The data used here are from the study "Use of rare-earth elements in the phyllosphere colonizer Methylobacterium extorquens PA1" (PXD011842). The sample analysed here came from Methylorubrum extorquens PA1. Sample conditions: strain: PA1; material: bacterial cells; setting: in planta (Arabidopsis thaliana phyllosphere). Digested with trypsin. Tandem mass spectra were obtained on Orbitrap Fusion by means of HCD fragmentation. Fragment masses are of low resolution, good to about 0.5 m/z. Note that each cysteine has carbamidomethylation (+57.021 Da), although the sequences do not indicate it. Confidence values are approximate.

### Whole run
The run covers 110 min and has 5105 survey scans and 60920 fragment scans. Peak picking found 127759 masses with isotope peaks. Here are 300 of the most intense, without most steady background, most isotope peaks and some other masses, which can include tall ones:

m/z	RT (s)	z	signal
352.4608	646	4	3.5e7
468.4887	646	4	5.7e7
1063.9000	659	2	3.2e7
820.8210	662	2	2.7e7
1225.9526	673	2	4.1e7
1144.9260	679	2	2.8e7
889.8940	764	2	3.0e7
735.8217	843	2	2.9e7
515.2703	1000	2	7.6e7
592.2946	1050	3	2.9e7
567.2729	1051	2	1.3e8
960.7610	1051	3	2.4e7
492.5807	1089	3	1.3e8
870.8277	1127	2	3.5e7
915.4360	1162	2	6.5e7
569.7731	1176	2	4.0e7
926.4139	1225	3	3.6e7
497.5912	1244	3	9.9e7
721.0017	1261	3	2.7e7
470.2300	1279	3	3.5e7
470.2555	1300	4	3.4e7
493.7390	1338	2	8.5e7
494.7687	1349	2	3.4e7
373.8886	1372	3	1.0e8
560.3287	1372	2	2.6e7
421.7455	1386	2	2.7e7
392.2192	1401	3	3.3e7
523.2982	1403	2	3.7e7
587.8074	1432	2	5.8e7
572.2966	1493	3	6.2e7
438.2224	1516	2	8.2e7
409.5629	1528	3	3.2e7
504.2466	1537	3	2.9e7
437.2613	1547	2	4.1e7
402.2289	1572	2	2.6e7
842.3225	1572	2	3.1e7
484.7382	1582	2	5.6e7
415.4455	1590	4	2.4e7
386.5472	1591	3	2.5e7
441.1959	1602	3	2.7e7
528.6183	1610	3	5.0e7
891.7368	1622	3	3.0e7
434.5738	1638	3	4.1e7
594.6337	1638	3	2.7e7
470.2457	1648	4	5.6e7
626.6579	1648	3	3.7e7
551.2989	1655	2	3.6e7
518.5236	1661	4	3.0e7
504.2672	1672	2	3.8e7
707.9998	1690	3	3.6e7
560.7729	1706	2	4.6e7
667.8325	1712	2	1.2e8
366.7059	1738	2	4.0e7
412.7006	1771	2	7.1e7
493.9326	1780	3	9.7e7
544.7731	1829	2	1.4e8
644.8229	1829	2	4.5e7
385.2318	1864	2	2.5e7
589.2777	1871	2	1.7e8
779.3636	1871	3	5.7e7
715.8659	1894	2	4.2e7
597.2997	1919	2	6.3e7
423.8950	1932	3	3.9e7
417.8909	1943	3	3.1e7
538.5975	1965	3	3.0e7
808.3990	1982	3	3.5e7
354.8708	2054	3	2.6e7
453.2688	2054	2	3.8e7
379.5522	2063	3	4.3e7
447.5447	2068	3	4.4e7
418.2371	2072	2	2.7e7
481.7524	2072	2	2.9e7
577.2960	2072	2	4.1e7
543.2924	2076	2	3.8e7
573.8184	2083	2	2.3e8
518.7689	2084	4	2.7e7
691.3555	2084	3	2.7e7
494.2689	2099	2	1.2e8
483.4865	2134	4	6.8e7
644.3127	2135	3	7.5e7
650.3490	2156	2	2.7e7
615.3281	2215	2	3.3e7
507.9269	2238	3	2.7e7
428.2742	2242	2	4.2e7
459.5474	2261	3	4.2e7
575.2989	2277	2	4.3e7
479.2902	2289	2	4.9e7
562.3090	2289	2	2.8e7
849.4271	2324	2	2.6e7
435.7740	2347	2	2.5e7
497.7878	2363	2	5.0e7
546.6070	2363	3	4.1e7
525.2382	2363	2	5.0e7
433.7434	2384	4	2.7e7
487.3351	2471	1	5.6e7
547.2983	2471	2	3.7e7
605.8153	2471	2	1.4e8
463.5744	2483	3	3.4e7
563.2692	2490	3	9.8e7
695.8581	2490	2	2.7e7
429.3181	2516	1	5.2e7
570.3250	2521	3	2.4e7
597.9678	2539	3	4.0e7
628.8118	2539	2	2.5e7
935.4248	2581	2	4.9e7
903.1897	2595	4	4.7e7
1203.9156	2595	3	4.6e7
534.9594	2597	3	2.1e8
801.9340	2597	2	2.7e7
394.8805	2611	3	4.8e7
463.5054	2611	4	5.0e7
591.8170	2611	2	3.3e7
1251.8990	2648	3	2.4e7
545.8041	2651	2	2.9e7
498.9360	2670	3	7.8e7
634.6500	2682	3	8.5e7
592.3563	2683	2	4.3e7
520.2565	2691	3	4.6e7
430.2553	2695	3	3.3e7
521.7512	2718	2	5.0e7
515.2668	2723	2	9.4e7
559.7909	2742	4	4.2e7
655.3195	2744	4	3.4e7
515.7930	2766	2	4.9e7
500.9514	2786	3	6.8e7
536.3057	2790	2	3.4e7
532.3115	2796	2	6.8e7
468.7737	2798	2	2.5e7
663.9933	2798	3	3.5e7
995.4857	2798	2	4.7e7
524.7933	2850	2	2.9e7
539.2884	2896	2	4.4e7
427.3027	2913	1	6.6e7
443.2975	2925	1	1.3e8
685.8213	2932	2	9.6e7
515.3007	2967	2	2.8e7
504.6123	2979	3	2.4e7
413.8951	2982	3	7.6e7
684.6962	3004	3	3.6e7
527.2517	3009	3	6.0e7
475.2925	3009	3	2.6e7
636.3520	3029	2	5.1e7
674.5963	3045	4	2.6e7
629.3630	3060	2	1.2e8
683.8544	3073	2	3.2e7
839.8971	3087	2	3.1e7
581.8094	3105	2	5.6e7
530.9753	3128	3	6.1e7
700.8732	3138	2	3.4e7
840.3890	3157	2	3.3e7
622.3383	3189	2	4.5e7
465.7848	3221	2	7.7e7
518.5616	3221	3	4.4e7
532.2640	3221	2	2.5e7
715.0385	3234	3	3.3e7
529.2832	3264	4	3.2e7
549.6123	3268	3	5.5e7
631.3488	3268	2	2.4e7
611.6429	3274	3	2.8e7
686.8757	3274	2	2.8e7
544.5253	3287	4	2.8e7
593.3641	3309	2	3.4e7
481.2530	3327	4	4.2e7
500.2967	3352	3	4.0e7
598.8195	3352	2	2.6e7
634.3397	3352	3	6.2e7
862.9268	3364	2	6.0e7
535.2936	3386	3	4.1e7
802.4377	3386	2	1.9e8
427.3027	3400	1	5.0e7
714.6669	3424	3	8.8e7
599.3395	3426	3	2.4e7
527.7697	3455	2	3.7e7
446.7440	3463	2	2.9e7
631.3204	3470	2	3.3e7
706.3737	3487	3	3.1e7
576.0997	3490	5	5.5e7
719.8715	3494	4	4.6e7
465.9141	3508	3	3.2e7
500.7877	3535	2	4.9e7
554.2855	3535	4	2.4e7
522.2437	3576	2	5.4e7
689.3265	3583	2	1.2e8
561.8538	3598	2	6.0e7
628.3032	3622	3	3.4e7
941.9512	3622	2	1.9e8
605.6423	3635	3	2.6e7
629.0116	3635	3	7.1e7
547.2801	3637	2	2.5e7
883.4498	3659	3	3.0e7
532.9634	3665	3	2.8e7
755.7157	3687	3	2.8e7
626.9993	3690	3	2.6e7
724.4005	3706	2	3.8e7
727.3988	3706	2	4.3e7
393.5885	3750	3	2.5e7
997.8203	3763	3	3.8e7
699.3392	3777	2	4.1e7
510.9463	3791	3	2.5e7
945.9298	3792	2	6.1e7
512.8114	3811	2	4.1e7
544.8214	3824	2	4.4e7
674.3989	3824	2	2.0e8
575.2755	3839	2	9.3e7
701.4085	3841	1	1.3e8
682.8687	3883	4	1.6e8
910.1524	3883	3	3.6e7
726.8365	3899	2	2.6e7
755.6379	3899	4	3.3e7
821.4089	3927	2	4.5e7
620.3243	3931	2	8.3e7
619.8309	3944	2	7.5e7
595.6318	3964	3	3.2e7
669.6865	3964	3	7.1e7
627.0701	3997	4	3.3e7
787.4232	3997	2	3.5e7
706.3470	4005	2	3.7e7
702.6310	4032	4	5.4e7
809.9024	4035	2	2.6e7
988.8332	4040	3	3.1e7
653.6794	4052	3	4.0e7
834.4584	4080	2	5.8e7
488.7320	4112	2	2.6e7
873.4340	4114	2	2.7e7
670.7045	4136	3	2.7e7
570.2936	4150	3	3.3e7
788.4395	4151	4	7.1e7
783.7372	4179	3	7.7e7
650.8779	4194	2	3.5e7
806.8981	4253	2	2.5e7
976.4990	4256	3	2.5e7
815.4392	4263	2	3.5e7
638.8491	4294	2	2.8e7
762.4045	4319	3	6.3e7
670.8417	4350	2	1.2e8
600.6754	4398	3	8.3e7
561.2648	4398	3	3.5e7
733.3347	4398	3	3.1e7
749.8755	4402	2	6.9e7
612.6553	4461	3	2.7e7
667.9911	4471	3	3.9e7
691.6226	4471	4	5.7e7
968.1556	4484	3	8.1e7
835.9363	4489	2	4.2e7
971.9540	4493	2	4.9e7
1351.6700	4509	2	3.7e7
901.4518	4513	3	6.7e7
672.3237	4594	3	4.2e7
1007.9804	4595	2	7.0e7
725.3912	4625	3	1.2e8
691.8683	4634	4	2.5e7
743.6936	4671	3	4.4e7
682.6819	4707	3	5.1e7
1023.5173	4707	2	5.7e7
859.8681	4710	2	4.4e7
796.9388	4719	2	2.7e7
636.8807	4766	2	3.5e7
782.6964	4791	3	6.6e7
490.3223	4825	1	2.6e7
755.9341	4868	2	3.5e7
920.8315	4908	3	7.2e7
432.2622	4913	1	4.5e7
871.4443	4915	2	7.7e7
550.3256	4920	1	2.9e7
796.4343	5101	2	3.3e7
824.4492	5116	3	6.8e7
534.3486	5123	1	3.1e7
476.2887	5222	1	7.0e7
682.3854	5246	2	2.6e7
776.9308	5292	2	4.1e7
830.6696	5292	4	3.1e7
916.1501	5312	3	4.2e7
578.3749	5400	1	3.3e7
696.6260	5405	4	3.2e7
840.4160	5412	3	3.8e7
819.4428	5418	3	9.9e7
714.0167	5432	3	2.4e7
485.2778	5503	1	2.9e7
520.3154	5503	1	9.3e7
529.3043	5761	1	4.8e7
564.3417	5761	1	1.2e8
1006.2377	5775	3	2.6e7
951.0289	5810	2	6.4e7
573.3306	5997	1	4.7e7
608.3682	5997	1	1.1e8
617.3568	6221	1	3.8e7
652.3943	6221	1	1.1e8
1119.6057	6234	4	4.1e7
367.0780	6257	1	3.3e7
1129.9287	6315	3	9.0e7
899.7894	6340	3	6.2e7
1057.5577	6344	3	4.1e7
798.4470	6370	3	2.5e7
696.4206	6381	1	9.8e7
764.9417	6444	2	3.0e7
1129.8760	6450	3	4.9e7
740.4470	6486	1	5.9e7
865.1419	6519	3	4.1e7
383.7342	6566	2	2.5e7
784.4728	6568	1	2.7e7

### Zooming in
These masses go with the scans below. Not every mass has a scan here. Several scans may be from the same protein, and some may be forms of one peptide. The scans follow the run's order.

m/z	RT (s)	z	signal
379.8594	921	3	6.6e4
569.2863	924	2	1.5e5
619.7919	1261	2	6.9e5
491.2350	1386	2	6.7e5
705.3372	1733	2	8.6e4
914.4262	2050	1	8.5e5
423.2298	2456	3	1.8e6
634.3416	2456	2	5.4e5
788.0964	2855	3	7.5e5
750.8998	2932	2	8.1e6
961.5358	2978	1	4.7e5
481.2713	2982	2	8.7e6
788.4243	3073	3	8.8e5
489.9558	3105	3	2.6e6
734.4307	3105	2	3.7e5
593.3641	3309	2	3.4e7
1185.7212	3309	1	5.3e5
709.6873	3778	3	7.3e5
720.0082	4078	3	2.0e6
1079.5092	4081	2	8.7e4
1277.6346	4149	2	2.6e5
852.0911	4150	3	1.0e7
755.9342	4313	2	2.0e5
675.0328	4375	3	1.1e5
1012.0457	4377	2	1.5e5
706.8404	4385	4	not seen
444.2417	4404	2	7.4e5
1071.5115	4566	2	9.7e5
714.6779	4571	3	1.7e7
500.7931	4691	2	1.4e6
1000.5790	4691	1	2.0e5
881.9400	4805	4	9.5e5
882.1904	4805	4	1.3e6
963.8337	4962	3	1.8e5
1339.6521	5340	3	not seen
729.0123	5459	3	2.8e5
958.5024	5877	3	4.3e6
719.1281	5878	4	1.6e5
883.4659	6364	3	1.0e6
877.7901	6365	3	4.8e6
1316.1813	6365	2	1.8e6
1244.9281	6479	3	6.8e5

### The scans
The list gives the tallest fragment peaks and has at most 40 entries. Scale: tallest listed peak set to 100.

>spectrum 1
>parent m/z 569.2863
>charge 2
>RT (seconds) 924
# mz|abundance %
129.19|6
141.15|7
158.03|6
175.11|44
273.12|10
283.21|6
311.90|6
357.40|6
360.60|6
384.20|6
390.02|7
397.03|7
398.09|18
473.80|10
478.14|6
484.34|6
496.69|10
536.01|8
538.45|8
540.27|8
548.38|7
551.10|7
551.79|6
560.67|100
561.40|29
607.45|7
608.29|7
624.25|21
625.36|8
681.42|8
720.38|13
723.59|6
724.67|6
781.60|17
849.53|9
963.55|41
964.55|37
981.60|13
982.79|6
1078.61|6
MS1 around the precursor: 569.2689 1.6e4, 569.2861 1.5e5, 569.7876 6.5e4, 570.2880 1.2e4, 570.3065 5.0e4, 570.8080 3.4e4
Identified fragments:
y1: 175.11
y6: 781.60
y8: 981.60
b3: 357.40
b5: 607.45
b6: 720.38
b8: 963.55
y2-NH3: 273.12
a1: 129.19
precursor-H2O²⁺: 560.67
y8+i: 982.79
Likeliest peptide: RAESYLQDR
Assignment confidence: 99%
Lower-ranked matches: -
From: Formylmethanofuran dehydrogenase subunit A (Mext_1826, A0ABF7PFH0, Methylorubrum extorquens)

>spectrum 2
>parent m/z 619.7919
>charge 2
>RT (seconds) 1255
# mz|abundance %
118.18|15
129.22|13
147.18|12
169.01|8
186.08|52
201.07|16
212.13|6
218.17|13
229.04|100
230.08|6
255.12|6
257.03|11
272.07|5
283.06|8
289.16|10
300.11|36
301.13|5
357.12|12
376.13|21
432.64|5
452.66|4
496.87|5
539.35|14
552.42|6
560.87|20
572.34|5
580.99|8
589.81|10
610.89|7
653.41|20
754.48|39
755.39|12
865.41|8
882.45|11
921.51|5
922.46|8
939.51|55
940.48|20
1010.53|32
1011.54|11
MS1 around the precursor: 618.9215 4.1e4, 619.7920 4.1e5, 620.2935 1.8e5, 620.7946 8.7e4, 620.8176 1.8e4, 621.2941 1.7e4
Identified fragments:
y1: 147.18
y2: 218.17
y3: 289.16
y4: 376.13
y5: 539.35
y6: 653.41
y7: 754.48
y8: 882.45
y9: 939.51
y10: 1010.53
b2: 229.04
b3: 300.11
b4: 357.12
y1-H2O: 129.22
y8-NH3: 865.41
y9-H2O: 921.51
y10-H2O²⁺: 496.87
y11-H2O²⁺: 560.87
b2-NH3: 212.13
b3-NH3: 283.06
a2: 201.07
a3: 272.07
precursor-H2O²⁺: 610.89
y7+i: 755.39
y9+i: 940.48
y10+i: 1011.54
Likeliest peptide: (carb)-GQAGQTNYSAAK
Assignment confidence: 85%
Lower-ranked matches: -
From: Acetoacetyl-CoA reductase (phbB, A0A1S1P0X8, Methylorubrum extorquens)

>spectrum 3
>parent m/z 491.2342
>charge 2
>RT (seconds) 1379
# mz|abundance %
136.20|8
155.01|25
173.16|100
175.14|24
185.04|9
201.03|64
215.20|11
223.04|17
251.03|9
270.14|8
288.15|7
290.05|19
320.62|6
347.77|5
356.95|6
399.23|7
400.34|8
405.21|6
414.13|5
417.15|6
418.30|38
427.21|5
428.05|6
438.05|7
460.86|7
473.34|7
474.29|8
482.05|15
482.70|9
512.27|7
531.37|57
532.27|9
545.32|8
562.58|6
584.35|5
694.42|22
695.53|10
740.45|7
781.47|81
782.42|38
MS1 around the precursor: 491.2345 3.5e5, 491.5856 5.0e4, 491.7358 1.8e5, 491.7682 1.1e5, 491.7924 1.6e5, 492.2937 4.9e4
Relative to scan 1, this peptide measures about 156.10 Da lighter. Recurring here: scan 1's y1 and y6. Shifted by that mass: scan 1's b3 to 201.03 (b2 here).
Identified fragments:
y1: 175.14
y2: 290.05
y3: 418.30
y4: 531.37
y5: 694.42
y5²⁺: 347.77
y6: 781.47
b2: 201.03
b3: 288.15
y3-H2O: 400.34
b3-H2O: 270.14
a2: 173.16
precursor-H2O²⁺: 482.05
Y immonium: 136.20
y4+i: 532.27
y5+i: 695.53
y6+i: 782.42
Likeliest peptide: AESYLQDR
Assignment confidence: 99%
Lower-ranked matches: -
From: Formylmethanofuran dehydrogenase subunit A (Mext_1826, A0ABF7PFH0, Methylorubrum extorquens)

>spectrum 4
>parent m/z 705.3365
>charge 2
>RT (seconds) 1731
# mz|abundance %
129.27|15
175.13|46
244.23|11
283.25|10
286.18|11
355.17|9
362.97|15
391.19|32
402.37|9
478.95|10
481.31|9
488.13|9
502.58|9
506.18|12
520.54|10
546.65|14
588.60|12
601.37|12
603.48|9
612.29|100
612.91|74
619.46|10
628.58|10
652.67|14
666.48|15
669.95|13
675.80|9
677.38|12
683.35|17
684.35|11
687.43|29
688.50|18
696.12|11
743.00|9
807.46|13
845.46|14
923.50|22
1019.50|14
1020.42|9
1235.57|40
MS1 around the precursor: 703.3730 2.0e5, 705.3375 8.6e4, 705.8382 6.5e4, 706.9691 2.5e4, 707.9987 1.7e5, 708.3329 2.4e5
Identified fragments:
y1: 175.13
y3: 391.19
y4: 506.18
y10²⁺: 612.29
y11²⁺: 669.95
b3: 286.18
b9: 1019.50
b11: 1235.57
y4-H2O: 488.13
y10-H2O²⁺: 603.48
b9+i: 1020.42
Likeliest peptide: ADVAIYRDDTDR
Assignment confidence: 99%
Lower-ranked matches: -
From: Formylmethanofuran dehydrogenase subunit A (Mext_1826, A0ABF7PFH0, Methylorubrum extorquens)

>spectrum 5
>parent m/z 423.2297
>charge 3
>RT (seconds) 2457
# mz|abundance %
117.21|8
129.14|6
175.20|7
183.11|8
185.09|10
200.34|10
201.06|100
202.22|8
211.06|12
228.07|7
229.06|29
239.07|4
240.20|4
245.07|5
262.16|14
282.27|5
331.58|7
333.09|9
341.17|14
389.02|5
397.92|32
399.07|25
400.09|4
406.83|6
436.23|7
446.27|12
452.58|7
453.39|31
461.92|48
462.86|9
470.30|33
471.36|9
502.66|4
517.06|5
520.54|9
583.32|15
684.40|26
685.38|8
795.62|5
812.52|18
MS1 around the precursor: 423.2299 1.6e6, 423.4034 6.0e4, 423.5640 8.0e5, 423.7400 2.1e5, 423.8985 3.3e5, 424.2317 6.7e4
Identified fragments:
y1: 175.20
y2: 262.16
y3²⁺: 200.34
y4: 470.30
y5: 583.32
y6: 684.40
y7: 812.52
y7²⁺: 406.83
y9²⁺: 520.54
b6: 685.38
y2-NH3: 245.07
y7-H2O²⁺: 397.92
y8-H2O²⁺: 461.92
b2-H2O: 211.06
a2: 201.06
b2 or y6³⁺: 229.06
y4+i: 471.36
Likeliest peptide: DLVQQTLAHSR
Assignment confidence: 99%
Lower-ranked matches: -
From: Formylmethanofuran dehydrogenase subunit A (Mext_1826, A0ABF7PFH0, Methylorubrum extorquens)

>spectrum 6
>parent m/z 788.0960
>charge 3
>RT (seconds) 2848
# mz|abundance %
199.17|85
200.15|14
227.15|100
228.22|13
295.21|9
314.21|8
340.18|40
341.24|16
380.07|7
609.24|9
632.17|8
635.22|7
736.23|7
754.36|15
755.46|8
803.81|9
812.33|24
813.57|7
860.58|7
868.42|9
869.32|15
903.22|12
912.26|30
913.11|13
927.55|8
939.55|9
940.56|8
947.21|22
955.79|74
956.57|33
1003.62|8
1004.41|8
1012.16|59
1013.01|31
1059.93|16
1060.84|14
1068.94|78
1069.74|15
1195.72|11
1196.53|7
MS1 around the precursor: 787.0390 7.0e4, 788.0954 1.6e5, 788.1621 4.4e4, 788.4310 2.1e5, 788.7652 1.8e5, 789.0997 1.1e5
Identified fragments:
y7: 754.36
y9: 939.55
y12: 1195.72
y16²⁺: 812.33
y17²⁺: 868.42
y19²⁺: 955.79
y20²⁺: 1012.16
y21²⁺: 1068.94
b2: 227.15
b3: 340.18
b6²⁺: 314.21
y6-H2O: 635.22
y7-H2O: 736.23
b6-H2O: 609.24
a2: 199.17
y18²⁺ or b18²⁺: 912.26
y7+i: 755.46
y12+i: 1196.53
Likeliest peptide: IIIISSINGQKGQAGQTNYSAAK
Assignment confidence: 90%
Lower-ranked matches: -
From: Acetoacetyl-CoA reductase (phbB, A0A1S1P0X8, Methylorubrum extorquens)

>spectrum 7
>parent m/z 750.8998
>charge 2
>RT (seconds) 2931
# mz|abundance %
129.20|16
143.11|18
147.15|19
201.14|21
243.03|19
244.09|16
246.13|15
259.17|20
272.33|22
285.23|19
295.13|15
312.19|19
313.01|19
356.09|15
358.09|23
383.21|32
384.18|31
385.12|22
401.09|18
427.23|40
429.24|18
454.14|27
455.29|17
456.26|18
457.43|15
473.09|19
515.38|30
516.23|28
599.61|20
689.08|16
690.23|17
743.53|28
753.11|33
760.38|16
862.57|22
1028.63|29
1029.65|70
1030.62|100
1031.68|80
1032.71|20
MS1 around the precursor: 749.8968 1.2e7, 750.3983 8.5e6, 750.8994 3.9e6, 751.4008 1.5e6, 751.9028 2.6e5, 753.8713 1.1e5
Identified fragments: none made
Likeliest peptide: no reliable match

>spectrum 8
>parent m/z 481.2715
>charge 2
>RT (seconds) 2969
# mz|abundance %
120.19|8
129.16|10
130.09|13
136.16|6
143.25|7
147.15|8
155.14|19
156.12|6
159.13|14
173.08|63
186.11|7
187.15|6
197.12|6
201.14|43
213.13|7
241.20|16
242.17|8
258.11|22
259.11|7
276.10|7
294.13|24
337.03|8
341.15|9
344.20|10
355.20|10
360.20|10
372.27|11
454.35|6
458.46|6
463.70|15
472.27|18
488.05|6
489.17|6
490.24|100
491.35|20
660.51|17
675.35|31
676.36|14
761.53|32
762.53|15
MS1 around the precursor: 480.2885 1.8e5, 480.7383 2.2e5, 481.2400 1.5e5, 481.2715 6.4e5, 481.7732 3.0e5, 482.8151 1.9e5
Identified fragments:
y1: 147.15
y2: 294.13
y4: 490.24
y6: 660.51
y7: 761.53
b2: 201.14
y1-H2O: 129.16
y1-NH3: 130.09
y7-H2O²⁺: 372.27
b4-H2O: 341.15
b5-H2O: 454.35
a2: 173.08
F immonium: 120.19
y4+i: 491.35
y7+i: 762.53
Likeliest peptide: AETGIPVFK
Assignment confidence: 99%
Lower-ranked matches: -
From: Acetoacetyl-CoA reductase (phbB, A0A1S1P0X8, Methylorubrum extorquens)

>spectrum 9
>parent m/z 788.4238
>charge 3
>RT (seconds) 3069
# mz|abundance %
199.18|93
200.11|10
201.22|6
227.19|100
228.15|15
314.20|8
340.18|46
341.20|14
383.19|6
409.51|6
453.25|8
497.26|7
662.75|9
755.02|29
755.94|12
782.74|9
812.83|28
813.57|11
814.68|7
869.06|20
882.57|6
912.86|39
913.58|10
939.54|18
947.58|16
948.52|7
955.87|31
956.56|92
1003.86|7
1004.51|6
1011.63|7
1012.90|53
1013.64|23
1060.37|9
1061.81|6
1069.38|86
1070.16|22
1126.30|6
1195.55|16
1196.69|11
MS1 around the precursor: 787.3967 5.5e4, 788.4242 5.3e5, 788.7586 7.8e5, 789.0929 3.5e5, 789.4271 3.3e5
Compared with scan 6, the neutral mass is about 0.98 Da heavier. Recurring here: scan 6's b2, b3, b6²⁺, y9, y12, y16²⁺, y19²⁺ and y21²⁺.
Identified fragments:
y8: 882.57
y9: 939.54
y12: 1195.55
y13²⁺: 662.75
y15²⁺: 755.02
y16²⁺: 812.83
y17²⁺: 869.06
y19²⁺: 955.87
y20²⁺: 1012.90
y21²⁺: 1069.38
b2: 227.19
b3: 340.18
b4: 453.25
b6²⁺: 314.20
a2: 199.18
y18²⁺ or b18²⁺: 912.86
y21-H2O²⁺ or y21-NH3²⁺: 1060.37
precursor-H2O³⁺: 782.74
y12+i: 1196.69
Likeliest peptide: IIIISSIN(deam)GQKGQAGQTNYSAAK
Assignment confidence: 90%
Lower-ranked matches: IIIISSINGQ(deam)KGQAGQTNYSAAK, probability 5%
The fragments leave the site open.
From: Acetoacetyl-CoA reductase (phbB, A0A1S1P0X8, Methylorubrum extorquens)

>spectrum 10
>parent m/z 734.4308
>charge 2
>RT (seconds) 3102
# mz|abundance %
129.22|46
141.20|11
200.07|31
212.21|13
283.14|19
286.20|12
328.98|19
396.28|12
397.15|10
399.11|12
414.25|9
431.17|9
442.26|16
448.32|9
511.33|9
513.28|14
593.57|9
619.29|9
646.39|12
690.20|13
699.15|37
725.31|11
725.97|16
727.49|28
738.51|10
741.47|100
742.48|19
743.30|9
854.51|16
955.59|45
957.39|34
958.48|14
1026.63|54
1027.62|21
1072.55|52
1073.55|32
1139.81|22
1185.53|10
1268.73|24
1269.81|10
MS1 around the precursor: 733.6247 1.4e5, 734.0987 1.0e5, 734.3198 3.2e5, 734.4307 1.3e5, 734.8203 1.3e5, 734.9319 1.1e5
Identified fragments:
y7: 741.47
y8: 854.51
y9: 955.59
y10: 1026.63
y11: 1139.81
y12: 1268.73
y13²⁺: 699.15
b2: 200.07
b4: 442.26
b5: 513.28
b7: 727.49
b9²⁺: 448.32
y2-H2O: 286.20
a4: 414.25
precursor-H2O²⁺: 725.31
y7+i: 742.48
y10+i: 1027.62
y12+i: 1269.81
Likeliest peptide: AKEIATLPAIVGER
Assignment confidence: 99%
Lower-ranked matches: -
From: Formylmethanofuran dehydrogenase subunit A (Mext_1826, A0ABF7PFH0, Methylorubrum extorquens)

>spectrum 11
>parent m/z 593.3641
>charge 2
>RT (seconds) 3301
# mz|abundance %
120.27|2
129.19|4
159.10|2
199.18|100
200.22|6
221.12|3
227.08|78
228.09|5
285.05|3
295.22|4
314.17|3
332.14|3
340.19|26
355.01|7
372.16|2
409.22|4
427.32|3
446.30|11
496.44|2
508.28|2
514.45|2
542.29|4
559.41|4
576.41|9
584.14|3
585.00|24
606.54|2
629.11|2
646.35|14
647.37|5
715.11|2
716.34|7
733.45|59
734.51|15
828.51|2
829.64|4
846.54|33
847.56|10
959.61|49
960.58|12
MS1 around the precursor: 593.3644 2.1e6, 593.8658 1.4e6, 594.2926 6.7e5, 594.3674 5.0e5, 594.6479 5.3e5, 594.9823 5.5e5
Identified fragments:
y3: 332.14
y4: 446.30
y5: 559.41
y6: 646.35
y7: 733.45
y8: 846.54
y9: 959.61
b2: 227.08
b3: 340.19
y1-H2O: 129.19
y3-H2O: 314.17
y5-NH3: 542.29
y7-NH3: 716.34
y8-H2O: 828.51
a2: 199.18
y6+i: 647.37
y7+i: 734.51
y8+i: 847.56
y9+i: 960.58
Likeliest peptide: IIIISSINGQK
Assignment confidence: 99%
Lower-ranked matches: -
From: Acetoacetyl-CoA reductase (phbB, A0A1S1P0X8, Methylorubrum extorquens)

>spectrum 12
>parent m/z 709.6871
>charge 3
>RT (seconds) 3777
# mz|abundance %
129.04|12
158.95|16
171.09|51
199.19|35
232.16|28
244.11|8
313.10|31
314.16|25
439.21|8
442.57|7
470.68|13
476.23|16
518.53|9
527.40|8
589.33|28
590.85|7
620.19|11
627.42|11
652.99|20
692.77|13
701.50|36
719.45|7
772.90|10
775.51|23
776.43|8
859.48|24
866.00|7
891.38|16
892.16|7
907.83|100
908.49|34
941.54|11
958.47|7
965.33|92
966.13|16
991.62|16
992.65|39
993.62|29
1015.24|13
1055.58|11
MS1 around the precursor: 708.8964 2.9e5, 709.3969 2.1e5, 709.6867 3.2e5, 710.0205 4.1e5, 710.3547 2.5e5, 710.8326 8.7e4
Identified fragments:
y2: 232.16
y4: 476.23
y5: 589.33
y6: 775.51
y14²⁺: 772.90
y17²⁺: 907.83
y18²⁺: 965.33
b2: 199.19
b13²⁺: 627.42
b17²⁺: 891.38
a2: 171.09
y6+i: 776.43
Likeliest peptide: VVDPTAGRDAVGDVWIEDGR
Assignment confidence: 90%
Lower-ranked matches: -
From: Formylmethanofuran dehydrogenase subunit A (Mext_1826, A0ABF7PFH0, Methylorubrum extorquens)

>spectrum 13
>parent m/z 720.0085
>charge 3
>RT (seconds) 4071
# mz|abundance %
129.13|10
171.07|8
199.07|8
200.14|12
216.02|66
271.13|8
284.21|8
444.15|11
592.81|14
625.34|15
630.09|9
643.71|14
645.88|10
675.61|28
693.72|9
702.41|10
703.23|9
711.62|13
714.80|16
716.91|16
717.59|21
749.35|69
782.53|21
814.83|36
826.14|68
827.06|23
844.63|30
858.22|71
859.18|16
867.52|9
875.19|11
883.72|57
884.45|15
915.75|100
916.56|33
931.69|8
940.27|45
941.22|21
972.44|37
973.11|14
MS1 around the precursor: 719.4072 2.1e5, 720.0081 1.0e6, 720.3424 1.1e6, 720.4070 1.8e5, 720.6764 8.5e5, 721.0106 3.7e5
Identified fragments:
y11²⁺: 675.61
y12²⁺: 749.35
y13²⁺: 814.83
y14²⁺: 858.22
y15²⁺: 915.75
y16²⁺: 972.44
b2: 216.02
b4: 444.15
b14²⁺: 826.14
b2-NH3: 199.07
Likeliest peptide: TNLDSMFTCTRPLIEGM(ox)R
Assignment confidence: 90%
Lower-ranked matches: -
From: Acetoacetyl-CoA reductase (phbB, A0A1S1P0X8, Methylorubrum extorquens)

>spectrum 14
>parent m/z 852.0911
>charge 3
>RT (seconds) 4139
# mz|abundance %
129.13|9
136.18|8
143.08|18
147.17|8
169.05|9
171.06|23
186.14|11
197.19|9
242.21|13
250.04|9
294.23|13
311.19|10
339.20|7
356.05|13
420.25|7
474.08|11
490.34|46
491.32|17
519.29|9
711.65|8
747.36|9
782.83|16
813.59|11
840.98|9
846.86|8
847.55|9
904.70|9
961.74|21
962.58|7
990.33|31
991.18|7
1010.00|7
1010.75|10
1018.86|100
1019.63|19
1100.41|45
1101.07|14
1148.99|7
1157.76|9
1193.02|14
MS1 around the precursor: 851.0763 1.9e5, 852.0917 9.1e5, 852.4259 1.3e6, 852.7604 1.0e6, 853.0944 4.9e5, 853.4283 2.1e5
Compared with scan 8, this peptide measures about 1592.72 Da heavier. Shared peaks include scan 8's y1, y2 and y4.
Identified fragments:
y1: 147.17
y2: 294.23
y3²⁺: 197.19
y4: 490.34
y13²⁺: 711.65
y15²⁺: 782.83
y17²⁺: 904.70
y18²⁺: 961.74
y19²⁺: 990.33
y20²⁺: 1018.86
y21²⁺: 1100.41
y23²⁺: 1193.02
b2: 171.06
b3: 242.21
b5: 519.29
b8: 747.36
y1-H2O: 129.13
b4-NH3: 339.20
a2: 143.08
Y immonium: 136.18
Likeliest peptide: VAANYGGNDEAANAFKAETGIPVFK
Assignment confidence: 99%
Lower-ranked matches: -
From: Acetoacetyl-CoA reductase (phbB, A0A1S1P0X8, Methylorubrum extorquens)

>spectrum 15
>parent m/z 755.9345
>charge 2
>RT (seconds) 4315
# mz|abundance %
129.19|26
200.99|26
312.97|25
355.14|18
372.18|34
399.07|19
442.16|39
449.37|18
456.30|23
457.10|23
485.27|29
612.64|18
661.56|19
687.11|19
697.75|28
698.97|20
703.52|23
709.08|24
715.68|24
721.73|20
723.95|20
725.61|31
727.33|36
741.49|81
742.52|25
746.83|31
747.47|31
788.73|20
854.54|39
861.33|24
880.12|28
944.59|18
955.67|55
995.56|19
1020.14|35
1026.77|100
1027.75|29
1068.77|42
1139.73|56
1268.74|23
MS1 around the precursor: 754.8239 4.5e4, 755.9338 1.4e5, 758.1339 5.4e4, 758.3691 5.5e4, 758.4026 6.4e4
Relative to scan 10, the neutral mass is about 43.01 Da heavier. Shared peaks include that scan's y7, y8, y9, y10, y11 and y12. Moved by the same mass: that scan's b4 to 485.27.
Identified fragments:
y7: 741.49
y8: 854.54
y9: 955.67
y10: 1026.77
y11: 1139.73
y12: 1268.74
b3: 372.18
b4: 485.27
b3-NH3: 355.14
precursor-H2O²⁺: 746.83
y7+i: 742.52
y10+i: 1027.75
Likeliest peptide: (carb)-AKEIATLPAIVGER
Assignment confidence: 85%
Lower-ranked matches: -
From: Formylmethanofuran dehydrogenase subunit A (Mext_1826, A0ABF7PFH0, Methylorubrum extorquens)

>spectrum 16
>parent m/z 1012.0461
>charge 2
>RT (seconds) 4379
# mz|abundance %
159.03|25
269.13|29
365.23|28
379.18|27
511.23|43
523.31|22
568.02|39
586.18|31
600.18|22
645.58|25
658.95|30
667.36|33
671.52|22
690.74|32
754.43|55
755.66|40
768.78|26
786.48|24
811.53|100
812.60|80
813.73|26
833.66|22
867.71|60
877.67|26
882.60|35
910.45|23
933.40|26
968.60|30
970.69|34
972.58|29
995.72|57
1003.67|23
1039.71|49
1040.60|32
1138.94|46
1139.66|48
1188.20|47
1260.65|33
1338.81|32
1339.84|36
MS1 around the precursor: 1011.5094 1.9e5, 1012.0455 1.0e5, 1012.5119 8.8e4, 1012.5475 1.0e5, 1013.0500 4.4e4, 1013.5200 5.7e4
Identified fragments:
y6: 600.18
y8: 754.43
y9: 811.53
y10: 910.45
y11: 1039.71
y12: 1138.94
y14: 1338.81
y20²⁺: 933.40
y21²⁺: 968.60
b2: 159.03
b7: 586.18
b9: 786.48
b4-H2O: 269.13
b6-H2O: 511.23
b8-H2O: 667.36
y11+i: 1040.60
Likeliest peptide: SAGALEGVTVVEVGPGPGGLTR
Assignment confidence: 99%
Lower-ranked matches: -
From: Ribosomal RNA small subunit methyltransferase A (rsmA, A0AAX3WBP4, Methylorubrum extorquens)

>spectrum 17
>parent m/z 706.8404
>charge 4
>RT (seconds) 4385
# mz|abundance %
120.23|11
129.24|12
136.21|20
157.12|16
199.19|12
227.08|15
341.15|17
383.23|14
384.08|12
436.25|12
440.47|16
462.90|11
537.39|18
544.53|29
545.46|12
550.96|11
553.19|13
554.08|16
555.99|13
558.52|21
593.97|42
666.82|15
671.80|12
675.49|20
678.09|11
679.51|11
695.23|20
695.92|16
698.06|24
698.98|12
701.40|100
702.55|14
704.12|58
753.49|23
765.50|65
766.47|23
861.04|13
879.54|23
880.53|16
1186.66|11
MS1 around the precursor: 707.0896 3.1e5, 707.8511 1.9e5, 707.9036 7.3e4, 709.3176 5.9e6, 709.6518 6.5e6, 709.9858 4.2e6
Identified fragments:
y4: 436.25
y5: 537.39
y7: 765.50
y7²⁺: 383.23
y8: 879.54
y8²⁺: 440.47
b9²⁺: 558.52
b10: 1186.66
b10²⁺: 593.97
b11²⁺: 675.49
b12²⁺: 704.12
b13²⁺: 753.49
y1-H2O: 157.12
F immonium: 120.23
Y immonium: 136.21
y7+i: 766.47
y8+i: 880.53
Likeliest peptide: IHFAHAQFYAYGVVDPENPMTGGFR
Assignment confidence: 90%
Lower-ranked matches: -
From: Formylmethanofuran dehydrogenase subunit A (Mext_1826, A0ABF7PFH0, Methylorubrum extorquens)

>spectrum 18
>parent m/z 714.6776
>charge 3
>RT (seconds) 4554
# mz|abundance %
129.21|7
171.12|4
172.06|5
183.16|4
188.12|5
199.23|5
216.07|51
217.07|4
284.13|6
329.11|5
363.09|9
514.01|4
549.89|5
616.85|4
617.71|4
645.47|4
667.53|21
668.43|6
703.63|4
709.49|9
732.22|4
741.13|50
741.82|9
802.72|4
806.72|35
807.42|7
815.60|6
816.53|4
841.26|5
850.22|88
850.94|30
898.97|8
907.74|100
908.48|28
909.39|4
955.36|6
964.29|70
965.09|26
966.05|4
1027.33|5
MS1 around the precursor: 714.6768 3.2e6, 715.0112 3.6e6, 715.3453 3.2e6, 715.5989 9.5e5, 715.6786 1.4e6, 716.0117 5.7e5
Relative to scan 13, this peptide measures about 15.99 Da lighter. Shared peaks include scan 13's b2. Shifted by that mass, divided by the ion's charge: scan 13's y11²⁺ to 667.53, y12²⁺ to 741.13, y13²⁺ to 806.72, y14²⁺ to 850.22, y15²⁺ to 907.74.
Identified fragments:
y3: 363.09
y7: 815.60
y10²⁺: 616.85
y11²⁺: 667.53
y12²⁺: 741.13
y13²⁺: 806.72
y14²⁺: 850.22
y15²⁺: 907.74
y16²⁺: 964.29
b2: 216.07
b3: 329.11
a2: 188.12
y7+i: 816.53
Likeliest peptide: TNLDSMFTCTRPLIEGMR
Assignment confidence: 99%
Lower-ranked matches: -
From: Acetoacetyl-CoA reductase (phbB, A0A1S1P0X8, Methylorubrum extorquens)

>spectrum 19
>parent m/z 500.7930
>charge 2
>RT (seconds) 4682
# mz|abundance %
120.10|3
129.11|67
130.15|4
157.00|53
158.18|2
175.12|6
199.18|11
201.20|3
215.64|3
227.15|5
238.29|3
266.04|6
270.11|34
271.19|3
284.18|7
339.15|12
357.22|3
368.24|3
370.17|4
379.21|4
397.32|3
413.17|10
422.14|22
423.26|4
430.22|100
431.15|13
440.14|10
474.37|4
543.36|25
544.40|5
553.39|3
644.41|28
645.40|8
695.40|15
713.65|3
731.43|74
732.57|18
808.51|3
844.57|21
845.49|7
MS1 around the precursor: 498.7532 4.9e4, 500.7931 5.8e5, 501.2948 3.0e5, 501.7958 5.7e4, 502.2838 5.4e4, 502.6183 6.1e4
Identified fragments:
y1: 175.12
y4: 430.22
y4²⁺: 215.64
y5: 543.36
y6: 644.41
y7: 731.43
y8: 844.57
b1: 157.00
b2: 270.11
b3: 357.22
y4-NH3: 413.17
b3-H2O: 339.15
b4-H2O: 440.14
b5-H2O: 553.39
b8-H2O: 808.51
a1: 129.11
y4+i: 431.15
y5+i: 544.40
y6+i: 645.40
y7+i: 732.57
y8+i: 845.49
Likeliest peptide: (carb)-IISTIPTGR
Assignment confidence: 85%
Lower-ranked matches: -
From: Acetoacetyl-CoA reductase (phbB, A0A1S1P0X8, Methylorubrum extorquens)

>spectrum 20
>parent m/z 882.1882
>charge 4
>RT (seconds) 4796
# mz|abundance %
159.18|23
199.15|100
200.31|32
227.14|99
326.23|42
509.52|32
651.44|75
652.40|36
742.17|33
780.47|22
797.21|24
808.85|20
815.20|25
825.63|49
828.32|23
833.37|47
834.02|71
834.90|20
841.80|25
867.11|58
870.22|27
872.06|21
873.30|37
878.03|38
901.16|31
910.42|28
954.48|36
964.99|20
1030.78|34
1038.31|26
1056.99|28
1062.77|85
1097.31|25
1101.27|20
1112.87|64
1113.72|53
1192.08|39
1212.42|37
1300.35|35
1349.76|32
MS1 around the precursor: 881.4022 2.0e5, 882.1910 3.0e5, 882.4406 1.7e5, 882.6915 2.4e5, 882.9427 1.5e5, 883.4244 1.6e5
Identified fragments:
y9: 1038.31
y18²⁺: 910.42
y22²⁺: 1112.87
y24²⁺: 1192.08
y26²⁺: 1300.35
y26³⁺: 867.11
y27²⁺: 1349.76
y28³⁺: 954.48
y30³⁺: 1030.78
b2: 227.14
b7: 828.32
y31-H2O³⁺: 1056.99
a2: 199.15
precursor-H2O⁴⁺: 878.03
W immonium: 159.18
Likeliest peptide: LLLPDLYVSESAPNGHPFAHAGGSGSWIGAN(deam)YAR
Assignment confidence: 45%
Lower-ranked matches: LLLPDLYVSESAPN(deam)GHPFAHAGGSGSWIGANYAR, probability 30%
The fragments leave the site open.
From: Formylmethanofuran dehydrogenase subunit A (Mext_1826, A0ABF7PFH0, Methylorubrum extorquens), if the peptide is right

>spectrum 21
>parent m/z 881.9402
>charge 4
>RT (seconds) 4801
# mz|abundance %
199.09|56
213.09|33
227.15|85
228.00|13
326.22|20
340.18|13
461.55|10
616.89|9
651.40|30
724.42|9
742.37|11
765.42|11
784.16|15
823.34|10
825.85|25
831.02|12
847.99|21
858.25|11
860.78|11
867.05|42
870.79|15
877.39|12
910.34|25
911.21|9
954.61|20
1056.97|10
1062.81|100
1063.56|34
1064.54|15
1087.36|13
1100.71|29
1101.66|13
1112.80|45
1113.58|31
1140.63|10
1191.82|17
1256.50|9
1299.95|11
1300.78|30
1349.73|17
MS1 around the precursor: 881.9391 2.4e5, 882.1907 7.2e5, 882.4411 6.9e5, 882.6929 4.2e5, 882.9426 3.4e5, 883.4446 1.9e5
Identified fragments:
y6: 651.40
y6²⁺: 326.22
y18²⁺: 910.34
y22²⁺: 1112.80
y22³⁺: 742.37
y24²⁺: 1191.82
y25²⁺: 1256.50
y26²⁺: 1299.95
y26³⁺: 867.05
y31³⁺: 1062.81
b2: 227.15
b3: 340.18
a2: 199.09
precursor-H2O⁴⁺: 877.39
Likeliest peptide: LLLPDLYVSESAPNGHPFAHAGGSGSWIGANYAR
Assignment confidence: 90%
Lower-ranked matches: -
From: Formylmethanofuran dehydrogenase subunit A (Mext_1826, A0ABF7PFH0, Methylorubrum extorquens)

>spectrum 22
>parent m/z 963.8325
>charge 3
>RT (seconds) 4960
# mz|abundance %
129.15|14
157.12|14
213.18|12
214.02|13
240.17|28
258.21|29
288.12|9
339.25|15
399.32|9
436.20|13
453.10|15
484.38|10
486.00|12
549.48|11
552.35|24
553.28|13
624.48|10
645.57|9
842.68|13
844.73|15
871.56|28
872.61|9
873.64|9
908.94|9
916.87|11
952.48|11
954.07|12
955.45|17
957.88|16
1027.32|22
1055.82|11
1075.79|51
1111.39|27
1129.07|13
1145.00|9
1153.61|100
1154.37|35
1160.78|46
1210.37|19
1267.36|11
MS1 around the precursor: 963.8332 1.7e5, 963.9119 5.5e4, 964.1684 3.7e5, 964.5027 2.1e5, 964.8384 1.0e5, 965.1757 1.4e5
Identified fragments:
y5: 645.57
y7: 871.56
y7²⁺: 436.20
y8²⁺: 486.00
y16²⁺: 916.87
y18²⁺: 1027.32
y19²⁺: 1075.79
y20²⁺: 1111.39
y21²⁺: 1160.78
y22²⁺: 1210.37
y23²⁺: 1267.36
b2: 157.12
b3: 258.21
y3-H2O: 399.32
y8-H2O: 952.48
b3-H2O: 240.17
b4-H2O: 339.25
b6-H2O: 552.35
b12-NH3: 1153.61
b17-H2O²⁺: 842.68
a2 or y1-H2O: 129.15
precursor-H2O³⁺: 957.88
y7+i: 872.61
Likeliest peptide: GVTVNVVAPGYIATEMVM(ox)AVPEDIRNK
Assignment confidence: 45%
Lower-ranked matches: GVTVNVVAPGYIATEM(ox)VMAVPEDIRNK, probability 40%
The fragments leave the site open.
From: Acetoacetyl-CoA reductase (phbB, A0A1S1P0X8, Methylorubrum extorquens)

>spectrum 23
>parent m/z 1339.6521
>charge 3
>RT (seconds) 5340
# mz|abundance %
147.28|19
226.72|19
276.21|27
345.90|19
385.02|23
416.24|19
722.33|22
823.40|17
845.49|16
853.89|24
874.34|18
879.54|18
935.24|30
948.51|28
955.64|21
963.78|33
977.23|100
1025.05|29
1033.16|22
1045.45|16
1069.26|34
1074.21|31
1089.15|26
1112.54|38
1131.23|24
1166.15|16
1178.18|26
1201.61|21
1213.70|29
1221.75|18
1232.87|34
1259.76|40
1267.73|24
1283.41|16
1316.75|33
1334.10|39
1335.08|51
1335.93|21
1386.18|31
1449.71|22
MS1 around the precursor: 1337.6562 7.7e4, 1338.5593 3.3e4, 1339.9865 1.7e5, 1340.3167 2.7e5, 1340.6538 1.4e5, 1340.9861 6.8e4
Identified fragments:
y1: 147.28
y9: 948.51
y21²⁺: 1112.54
y26²⁺: 1386.18
b21²⁺: 1033.16
b23²⁺: 1131.23
b28²⁺: 1449.71
y12-H2O: 1201.61
y24-H2O²⁺: 1267.73
b9-NH3 or y24-H2O³⁺: 845.49
b11-NH3 or y10-H2O: 1045.45
b25-H2O²⁺ or y36³⁺: 1259.76
Likeliest peptide: VAANYGGNDEAANAFKAETGIPVFKFDVGDLASCEAGIK
Assignment confidence: 60%
Lower-ranked matches: -
From: Acetoacetyl-CoA reductase (phbB, A0A1S1P0X8, Methylorubrum extorquens), if the peptide is right

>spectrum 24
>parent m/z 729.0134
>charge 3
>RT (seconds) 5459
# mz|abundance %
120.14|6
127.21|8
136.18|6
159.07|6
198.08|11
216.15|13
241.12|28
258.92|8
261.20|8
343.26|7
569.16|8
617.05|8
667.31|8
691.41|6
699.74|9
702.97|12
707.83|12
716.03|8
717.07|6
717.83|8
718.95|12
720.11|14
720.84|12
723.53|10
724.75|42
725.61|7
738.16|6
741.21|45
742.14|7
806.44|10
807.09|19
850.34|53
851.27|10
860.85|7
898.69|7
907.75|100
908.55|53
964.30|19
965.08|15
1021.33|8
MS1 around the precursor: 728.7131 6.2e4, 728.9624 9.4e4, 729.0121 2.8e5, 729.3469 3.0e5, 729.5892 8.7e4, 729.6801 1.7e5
Identified fragments:
y10²⁺: 617.05
y11²⁺: 667.31
y12²⁺: 741.21
y13²⁺: 806.44
y14²⁺: 850.34
y15²⁺: 907.75
y16²⁺: 964.30
y17²⁺: 1021.33
b2: 258.92
b2-H2O: 241.12
F immonium: 120.14
Likeliest peptide: (carb)-TNLDSMFTCTRPLIEGMR
Assignment confidence: 35%
Lower-ranked matches: -
From: Acetoacetyl-CoA reductase (phbB, A0A1S1P0X8, Methylorubrum extorquens), if the peptide is right

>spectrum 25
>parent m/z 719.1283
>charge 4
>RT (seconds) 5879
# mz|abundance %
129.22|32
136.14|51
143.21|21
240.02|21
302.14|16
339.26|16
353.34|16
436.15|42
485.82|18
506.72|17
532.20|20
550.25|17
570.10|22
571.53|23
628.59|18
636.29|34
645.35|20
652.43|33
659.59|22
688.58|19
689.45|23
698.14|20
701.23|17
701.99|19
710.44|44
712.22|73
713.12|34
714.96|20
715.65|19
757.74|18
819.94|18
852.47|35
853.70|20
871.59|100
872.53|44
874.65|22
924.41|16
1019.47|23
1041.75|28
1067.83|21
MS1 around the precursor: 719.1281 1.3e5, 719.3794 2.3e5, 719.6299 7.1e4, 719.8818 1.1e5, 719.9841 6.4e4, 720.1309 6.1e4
Identified fragments:
y5: 645.35
y7: 871.59
y8²⁺: 485.82
y9: 1041.75
y11²⁺: 636.29
y12²⁺: 701.99
y15²⁺: 852.47
y18²⁺: 1019.47
y19²⁺: 1067.83
y19³⁺: 712.22
b4-H2O: 339.26
b7-NH3: 652.43
a2 or y1-H2O: 129.22
precursor-H2O⁴⁺: 714.96
Y immonium: 136.14
y7+i: 872.53
Likeliest peptide: GVTVNVVAPGYIATEMVMAVPEDIRNK
Assignment confidence: 90%
Lower-ranked matches: -
From: Acetoacetyl-CoA reductase (phbB, A0A1S1P0X8, Methylorubrum extorquens)

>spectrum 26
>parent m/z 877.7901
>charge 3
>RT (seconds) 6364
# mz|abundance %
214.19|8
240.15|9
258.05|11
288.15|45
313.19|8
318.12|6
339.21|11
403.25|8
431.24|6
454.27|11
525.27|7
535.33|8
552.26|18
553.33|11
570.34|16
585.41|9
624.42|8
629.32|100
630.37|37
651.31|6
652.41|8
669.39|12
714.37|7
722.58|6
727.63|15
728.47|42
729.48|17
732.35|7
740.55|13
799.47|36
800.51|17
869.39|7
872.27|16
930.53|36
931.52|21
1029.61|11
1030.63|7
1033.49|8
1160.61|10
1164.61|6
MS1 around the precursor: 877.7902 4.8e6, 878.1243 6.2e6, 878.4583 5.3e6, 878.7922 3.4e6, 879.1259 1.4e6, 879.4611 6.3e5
Relative to scan 25, the neutral mass is about 242.14 Da lighter. Shifted by that mass: that scan's y5 to 403.25 (y3 here), y7 to 629.32 (y5 here), y9 to 799.47 (y7 here).
Identified fragments:
y2: 288.15
y3: 403.25
y5: 629.32
y6: 728.47
y7: 799.47
y8: 930.53
y9: 1029.61
y10: 1160.61
y15²⁺: 869.39
b3: 258.05
b6: 570.34
b7: 669.39
b8: 740.55
b3-H2O: 240.15
b4-H2O: 339.21
b5-NH3: 454.27
b6-H2O: 552.26
b7-H2O: 651.31
b7-NH3: 652.41
b15-H2O²⁺: 727.63
y5+i: 630.37
y6+i: 729.48
y7+i: 800.51
y8+i: 931.52
y9+i: 1030.63
Likeliest peptide: GVTVNVVAPGYIATEMVMAVPEDIR
Assignment confidence: 99%
Lower-ranked matches: -
From: Acetoacetyl-CoA reductase (phbB, A0A1S1P0X8, Methylorubrum extorquens)

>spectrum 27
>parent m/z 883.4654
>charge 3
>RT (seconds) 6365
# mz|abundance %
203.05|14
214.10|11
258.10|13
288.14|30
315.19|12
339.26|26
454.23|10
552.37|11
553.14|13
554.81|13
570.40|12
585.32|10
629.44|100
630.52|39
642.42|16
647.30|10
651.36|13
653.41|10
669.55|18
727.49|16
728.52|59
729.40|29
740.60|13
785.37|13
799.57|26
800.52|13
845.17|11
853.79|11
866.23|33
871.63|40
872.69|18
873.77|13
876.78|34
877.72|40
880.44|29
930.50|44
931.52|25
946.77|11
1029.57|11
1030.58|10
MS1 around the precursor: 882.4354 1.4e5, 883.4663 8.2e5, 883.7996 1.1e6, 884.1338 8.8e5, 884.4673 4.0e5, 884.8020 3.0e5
Identified fragments:
y2: 288.14
y5: 629.44
y5²⁺: 315.19
y6: 728.52
y7: 799.57
y8: 930.50
y9: 1029.57
y11²⁺: 653.41
b3: 258.10
b6: 570.40
b7: 669.55
b8: 740.60
b4-H2O: 339.26
b6-H2O: 552.37
b15-H2O²⁺: 727.49
y5+i: 630.52
y6+i: 729.40
y7+i: 800.52
y8+i: 931.52
Likeliest peptide: GVTVNVVAPGYIATEM(ox)VMAVPEDIR with an M+1 precursor
Assignment confidence: 90%
Lower-ranked matches: -
From: Acetoacetyl-CoA reductase (phbB, A0A1S1P0X8, Methylorubrum extorquens)

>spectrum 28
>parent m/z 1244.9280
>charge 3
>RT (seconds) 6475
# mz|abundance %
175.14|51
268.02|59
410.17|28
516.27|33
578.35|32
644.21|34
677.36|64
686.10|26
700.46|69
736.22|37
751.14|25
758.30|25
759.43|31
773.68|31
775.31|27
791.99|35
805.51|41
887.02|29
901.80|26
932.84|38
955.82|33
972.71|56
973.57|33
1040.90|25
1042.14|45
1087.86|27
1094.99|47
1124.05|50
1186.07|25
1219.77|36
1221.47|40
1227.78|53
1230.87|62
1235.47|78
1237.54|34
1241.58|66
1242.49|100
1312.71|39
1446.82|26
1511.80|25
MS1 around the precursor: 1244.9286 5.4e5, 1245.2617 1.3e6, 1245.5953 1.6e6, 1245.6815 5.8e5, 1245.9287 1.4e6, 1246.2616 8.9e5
Identified fragments:
y6: 644.21
y7: 758.30
b12: 1235.47
b14: 1511.80
b15²⁺: 791.99
b21²⁺: 1094.99
b24²⁺: 1230.87
y18-H2O²⁺ or y18-NH3²⁺: 901.80
Likeliest peptide: LGEADEIAHAVEYLASDEAGFVN(deam)GSTLTINGGQHFV
Assignment confidence: 30%
Lower-ranked matches: LGEADEIAHAVEYLASDEAGFVNGSTLTIN(deam)GGQHFV, probability 20%
The fragments leave the site open.
From: Acetoacetyl-CoA reductase (phbB, A0A1S1P0X8, Methylorubrum extorquens), if the peptide is right

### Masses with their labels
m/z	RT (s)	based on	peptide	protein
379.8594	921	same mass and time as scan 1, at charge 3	RAESYLQDR	Formylmethanofuran dehydrogenase subunit A (A0ABF7PFH0)
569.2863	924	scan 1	RAESYLQDR	Formylmethanofuran dehydrogenase subunit A (A0ABF7PFH0)
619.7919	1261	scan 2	(carb)-GQAGQTNYSAAK	phbB
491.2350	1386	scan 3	AESYLQDR	Formylmethanofuran dehydrogenase subunit A (A0ABF7PFH0)
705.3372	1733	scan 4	ADVAIYRDDTDR	Formylmethanofuran dehydrogenase subunit A (A0ABF7PFH0)
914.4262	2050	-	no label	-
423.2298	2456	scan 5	DLVQQTLAHSR	Formylmethanofuran dehydrogenase subunit A (A0ABF7PFH0)
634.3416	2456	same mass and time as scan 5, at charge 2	DLVQQTLAHSR	Formylmethanofuran dehydrogenase subunit A (A0ABF7PFH0)
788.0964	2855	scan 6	IIIISSINGQKGQAGQTNYSAAK	phbB
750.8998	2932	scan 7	no label	-
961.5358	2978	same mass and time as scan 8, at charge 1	AETGIPVFK	phbB
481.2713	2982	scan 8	AETGIPVFK	phbB
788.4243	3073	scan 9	IIIISSIN(deam)GQKGQAGQTNYSAAK (site uncertain)	phbB
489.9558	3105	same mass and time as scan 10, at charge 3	AKEIATLPAIVGER	Formylmethanofuran dehydrogenase subunit A (A0ABF7PFH0)
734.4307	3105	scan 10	AKEIATLPAIVGER	Formylmethanofuran dehydrogenase subunit A (A0ABF7PFH0)
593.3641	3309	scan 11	IIIISSINGQK	phbB
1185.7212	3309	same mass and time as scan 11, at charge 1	IIIISSINGQK	phbB
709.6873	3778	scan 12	VVDPTAGRDAVGDVWIEDGR	Formylmethanofuran dehydrogenase subunit A (A0ABF7PFH0)
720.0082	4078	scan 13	TNLDSMFTCTRPLIEGM(ox)R	phbB
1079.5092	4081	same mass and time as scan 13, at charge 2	TNLDSMFTCTRPLIEGM(ox)R	phbB
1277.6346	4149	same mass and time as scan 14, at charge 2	VAANYGGNDEAANAFKAETGIPVFK	phbB
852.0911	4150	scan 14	VAANYGGNDEAANAFKAETGIPVFK	phbB
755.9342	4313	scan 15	(carb)-AKEIATLPAIVGER	Formylmethanofuran dehydrogenase subunit A (A0ABF7PFH0)
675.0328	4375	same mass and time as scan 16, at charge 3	SAGALEGVTVVEVGPGPGGLTR	rsmA
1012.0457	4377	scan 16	SAGALEGVTVVEVGPGPGGLTR	rsmA
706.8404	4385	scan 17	IHFAHAQFYAYGVVDPENPMTGGFR	Formylmethanofuran dehydrogenase subunit A (A0ABF7PFH0)
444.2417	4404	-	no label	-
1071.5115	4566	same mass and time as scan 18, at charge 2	TNLDSMFTCTRPLIEGMR	phbB
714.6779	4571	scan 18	TNLDSMFTCTRPLIEGMR	phbB
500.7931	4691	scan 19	(carb)-IISTIPTGR	phbB
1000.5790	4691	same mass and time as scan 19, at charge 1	(carb)-IISTIPTGR	phbB
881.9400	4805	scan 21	LLLPDLYVSESAPNGHPFAHAGGSGSWIGANYAR	Formylmethanofuran dehydrogenase subunit A (A0ABF7PFH0)
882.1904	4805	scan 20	LLLPDLYVSESAPNGHPFAHAGGSGSWIGAN(deam)YAR (only a guess)	Formylmethanofuran dehydrogenase subunit A (A0ABF7PFH0), if the peptide is right
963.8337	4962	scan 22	GVTVNVVAPGYIATEMVM(ox)AVPEDIRNK (site uncertain)	phbB
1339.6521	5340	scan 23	VAANYGGNDEAANAFKAETGIPVFKFDVGDLASCEAGIK (uncertain)	phbB, if the peptide is right
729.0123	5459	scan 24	(carb)-TNLDSMFTCTRPLIEGMR (only a guess)	phbB, if the peptide is right
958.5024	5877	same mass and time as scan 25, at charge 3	GVTVNVVAPGYIATEMVMAVPEDIRNK	phbB
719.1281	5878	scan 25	GVTVNVVAPGYIATEMVMAVPEDIRNK	phbB
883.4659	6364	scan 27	GVTVNVVAPGYIATEM(ox)VMAVPEDIR with an M+1 precursor	phbB
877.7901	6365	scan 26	GVTVNVVAPGYIATEMVMAVPEDIR	phbB
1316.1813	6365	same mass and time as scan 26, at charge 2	GVTVNVVAPGYIATEMVMAVPEDIR	phbB
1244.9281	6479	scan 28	LGEADEIAHAVEYLASDEAGFVN(deam)GSTLTINGGQHFV (only a guess)	phbB, if the peptide is right

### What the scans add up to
- Scans 1, 3, 4, 5, 10, 12, 15, 17 and 21: 8 peptides of Formylmethanofuran dehydrogenase subunit A (Mext_1826, A0ABF7PFH0, Methylorubrum extorquens). These scans cover residues 10-29, 70-103, 161-171, 254-278, 401-414, 455-466 and 511-519 of its 548 residues. Scan 20 may belong here too.
- Scans 2, 6, 8, 9, 11, 13, 14, 18, 19, 22, 25, 26 and 27: 9 peptides of Acetoacetyl-CoA reductase (phbB, A0A1S1P0X8, Methylorubrum extorquens). These scans cover residues 31-55, 107-124, 131-153 and 171-206 of its 242 residues. Scans 23, 24 and 28 may belong here too.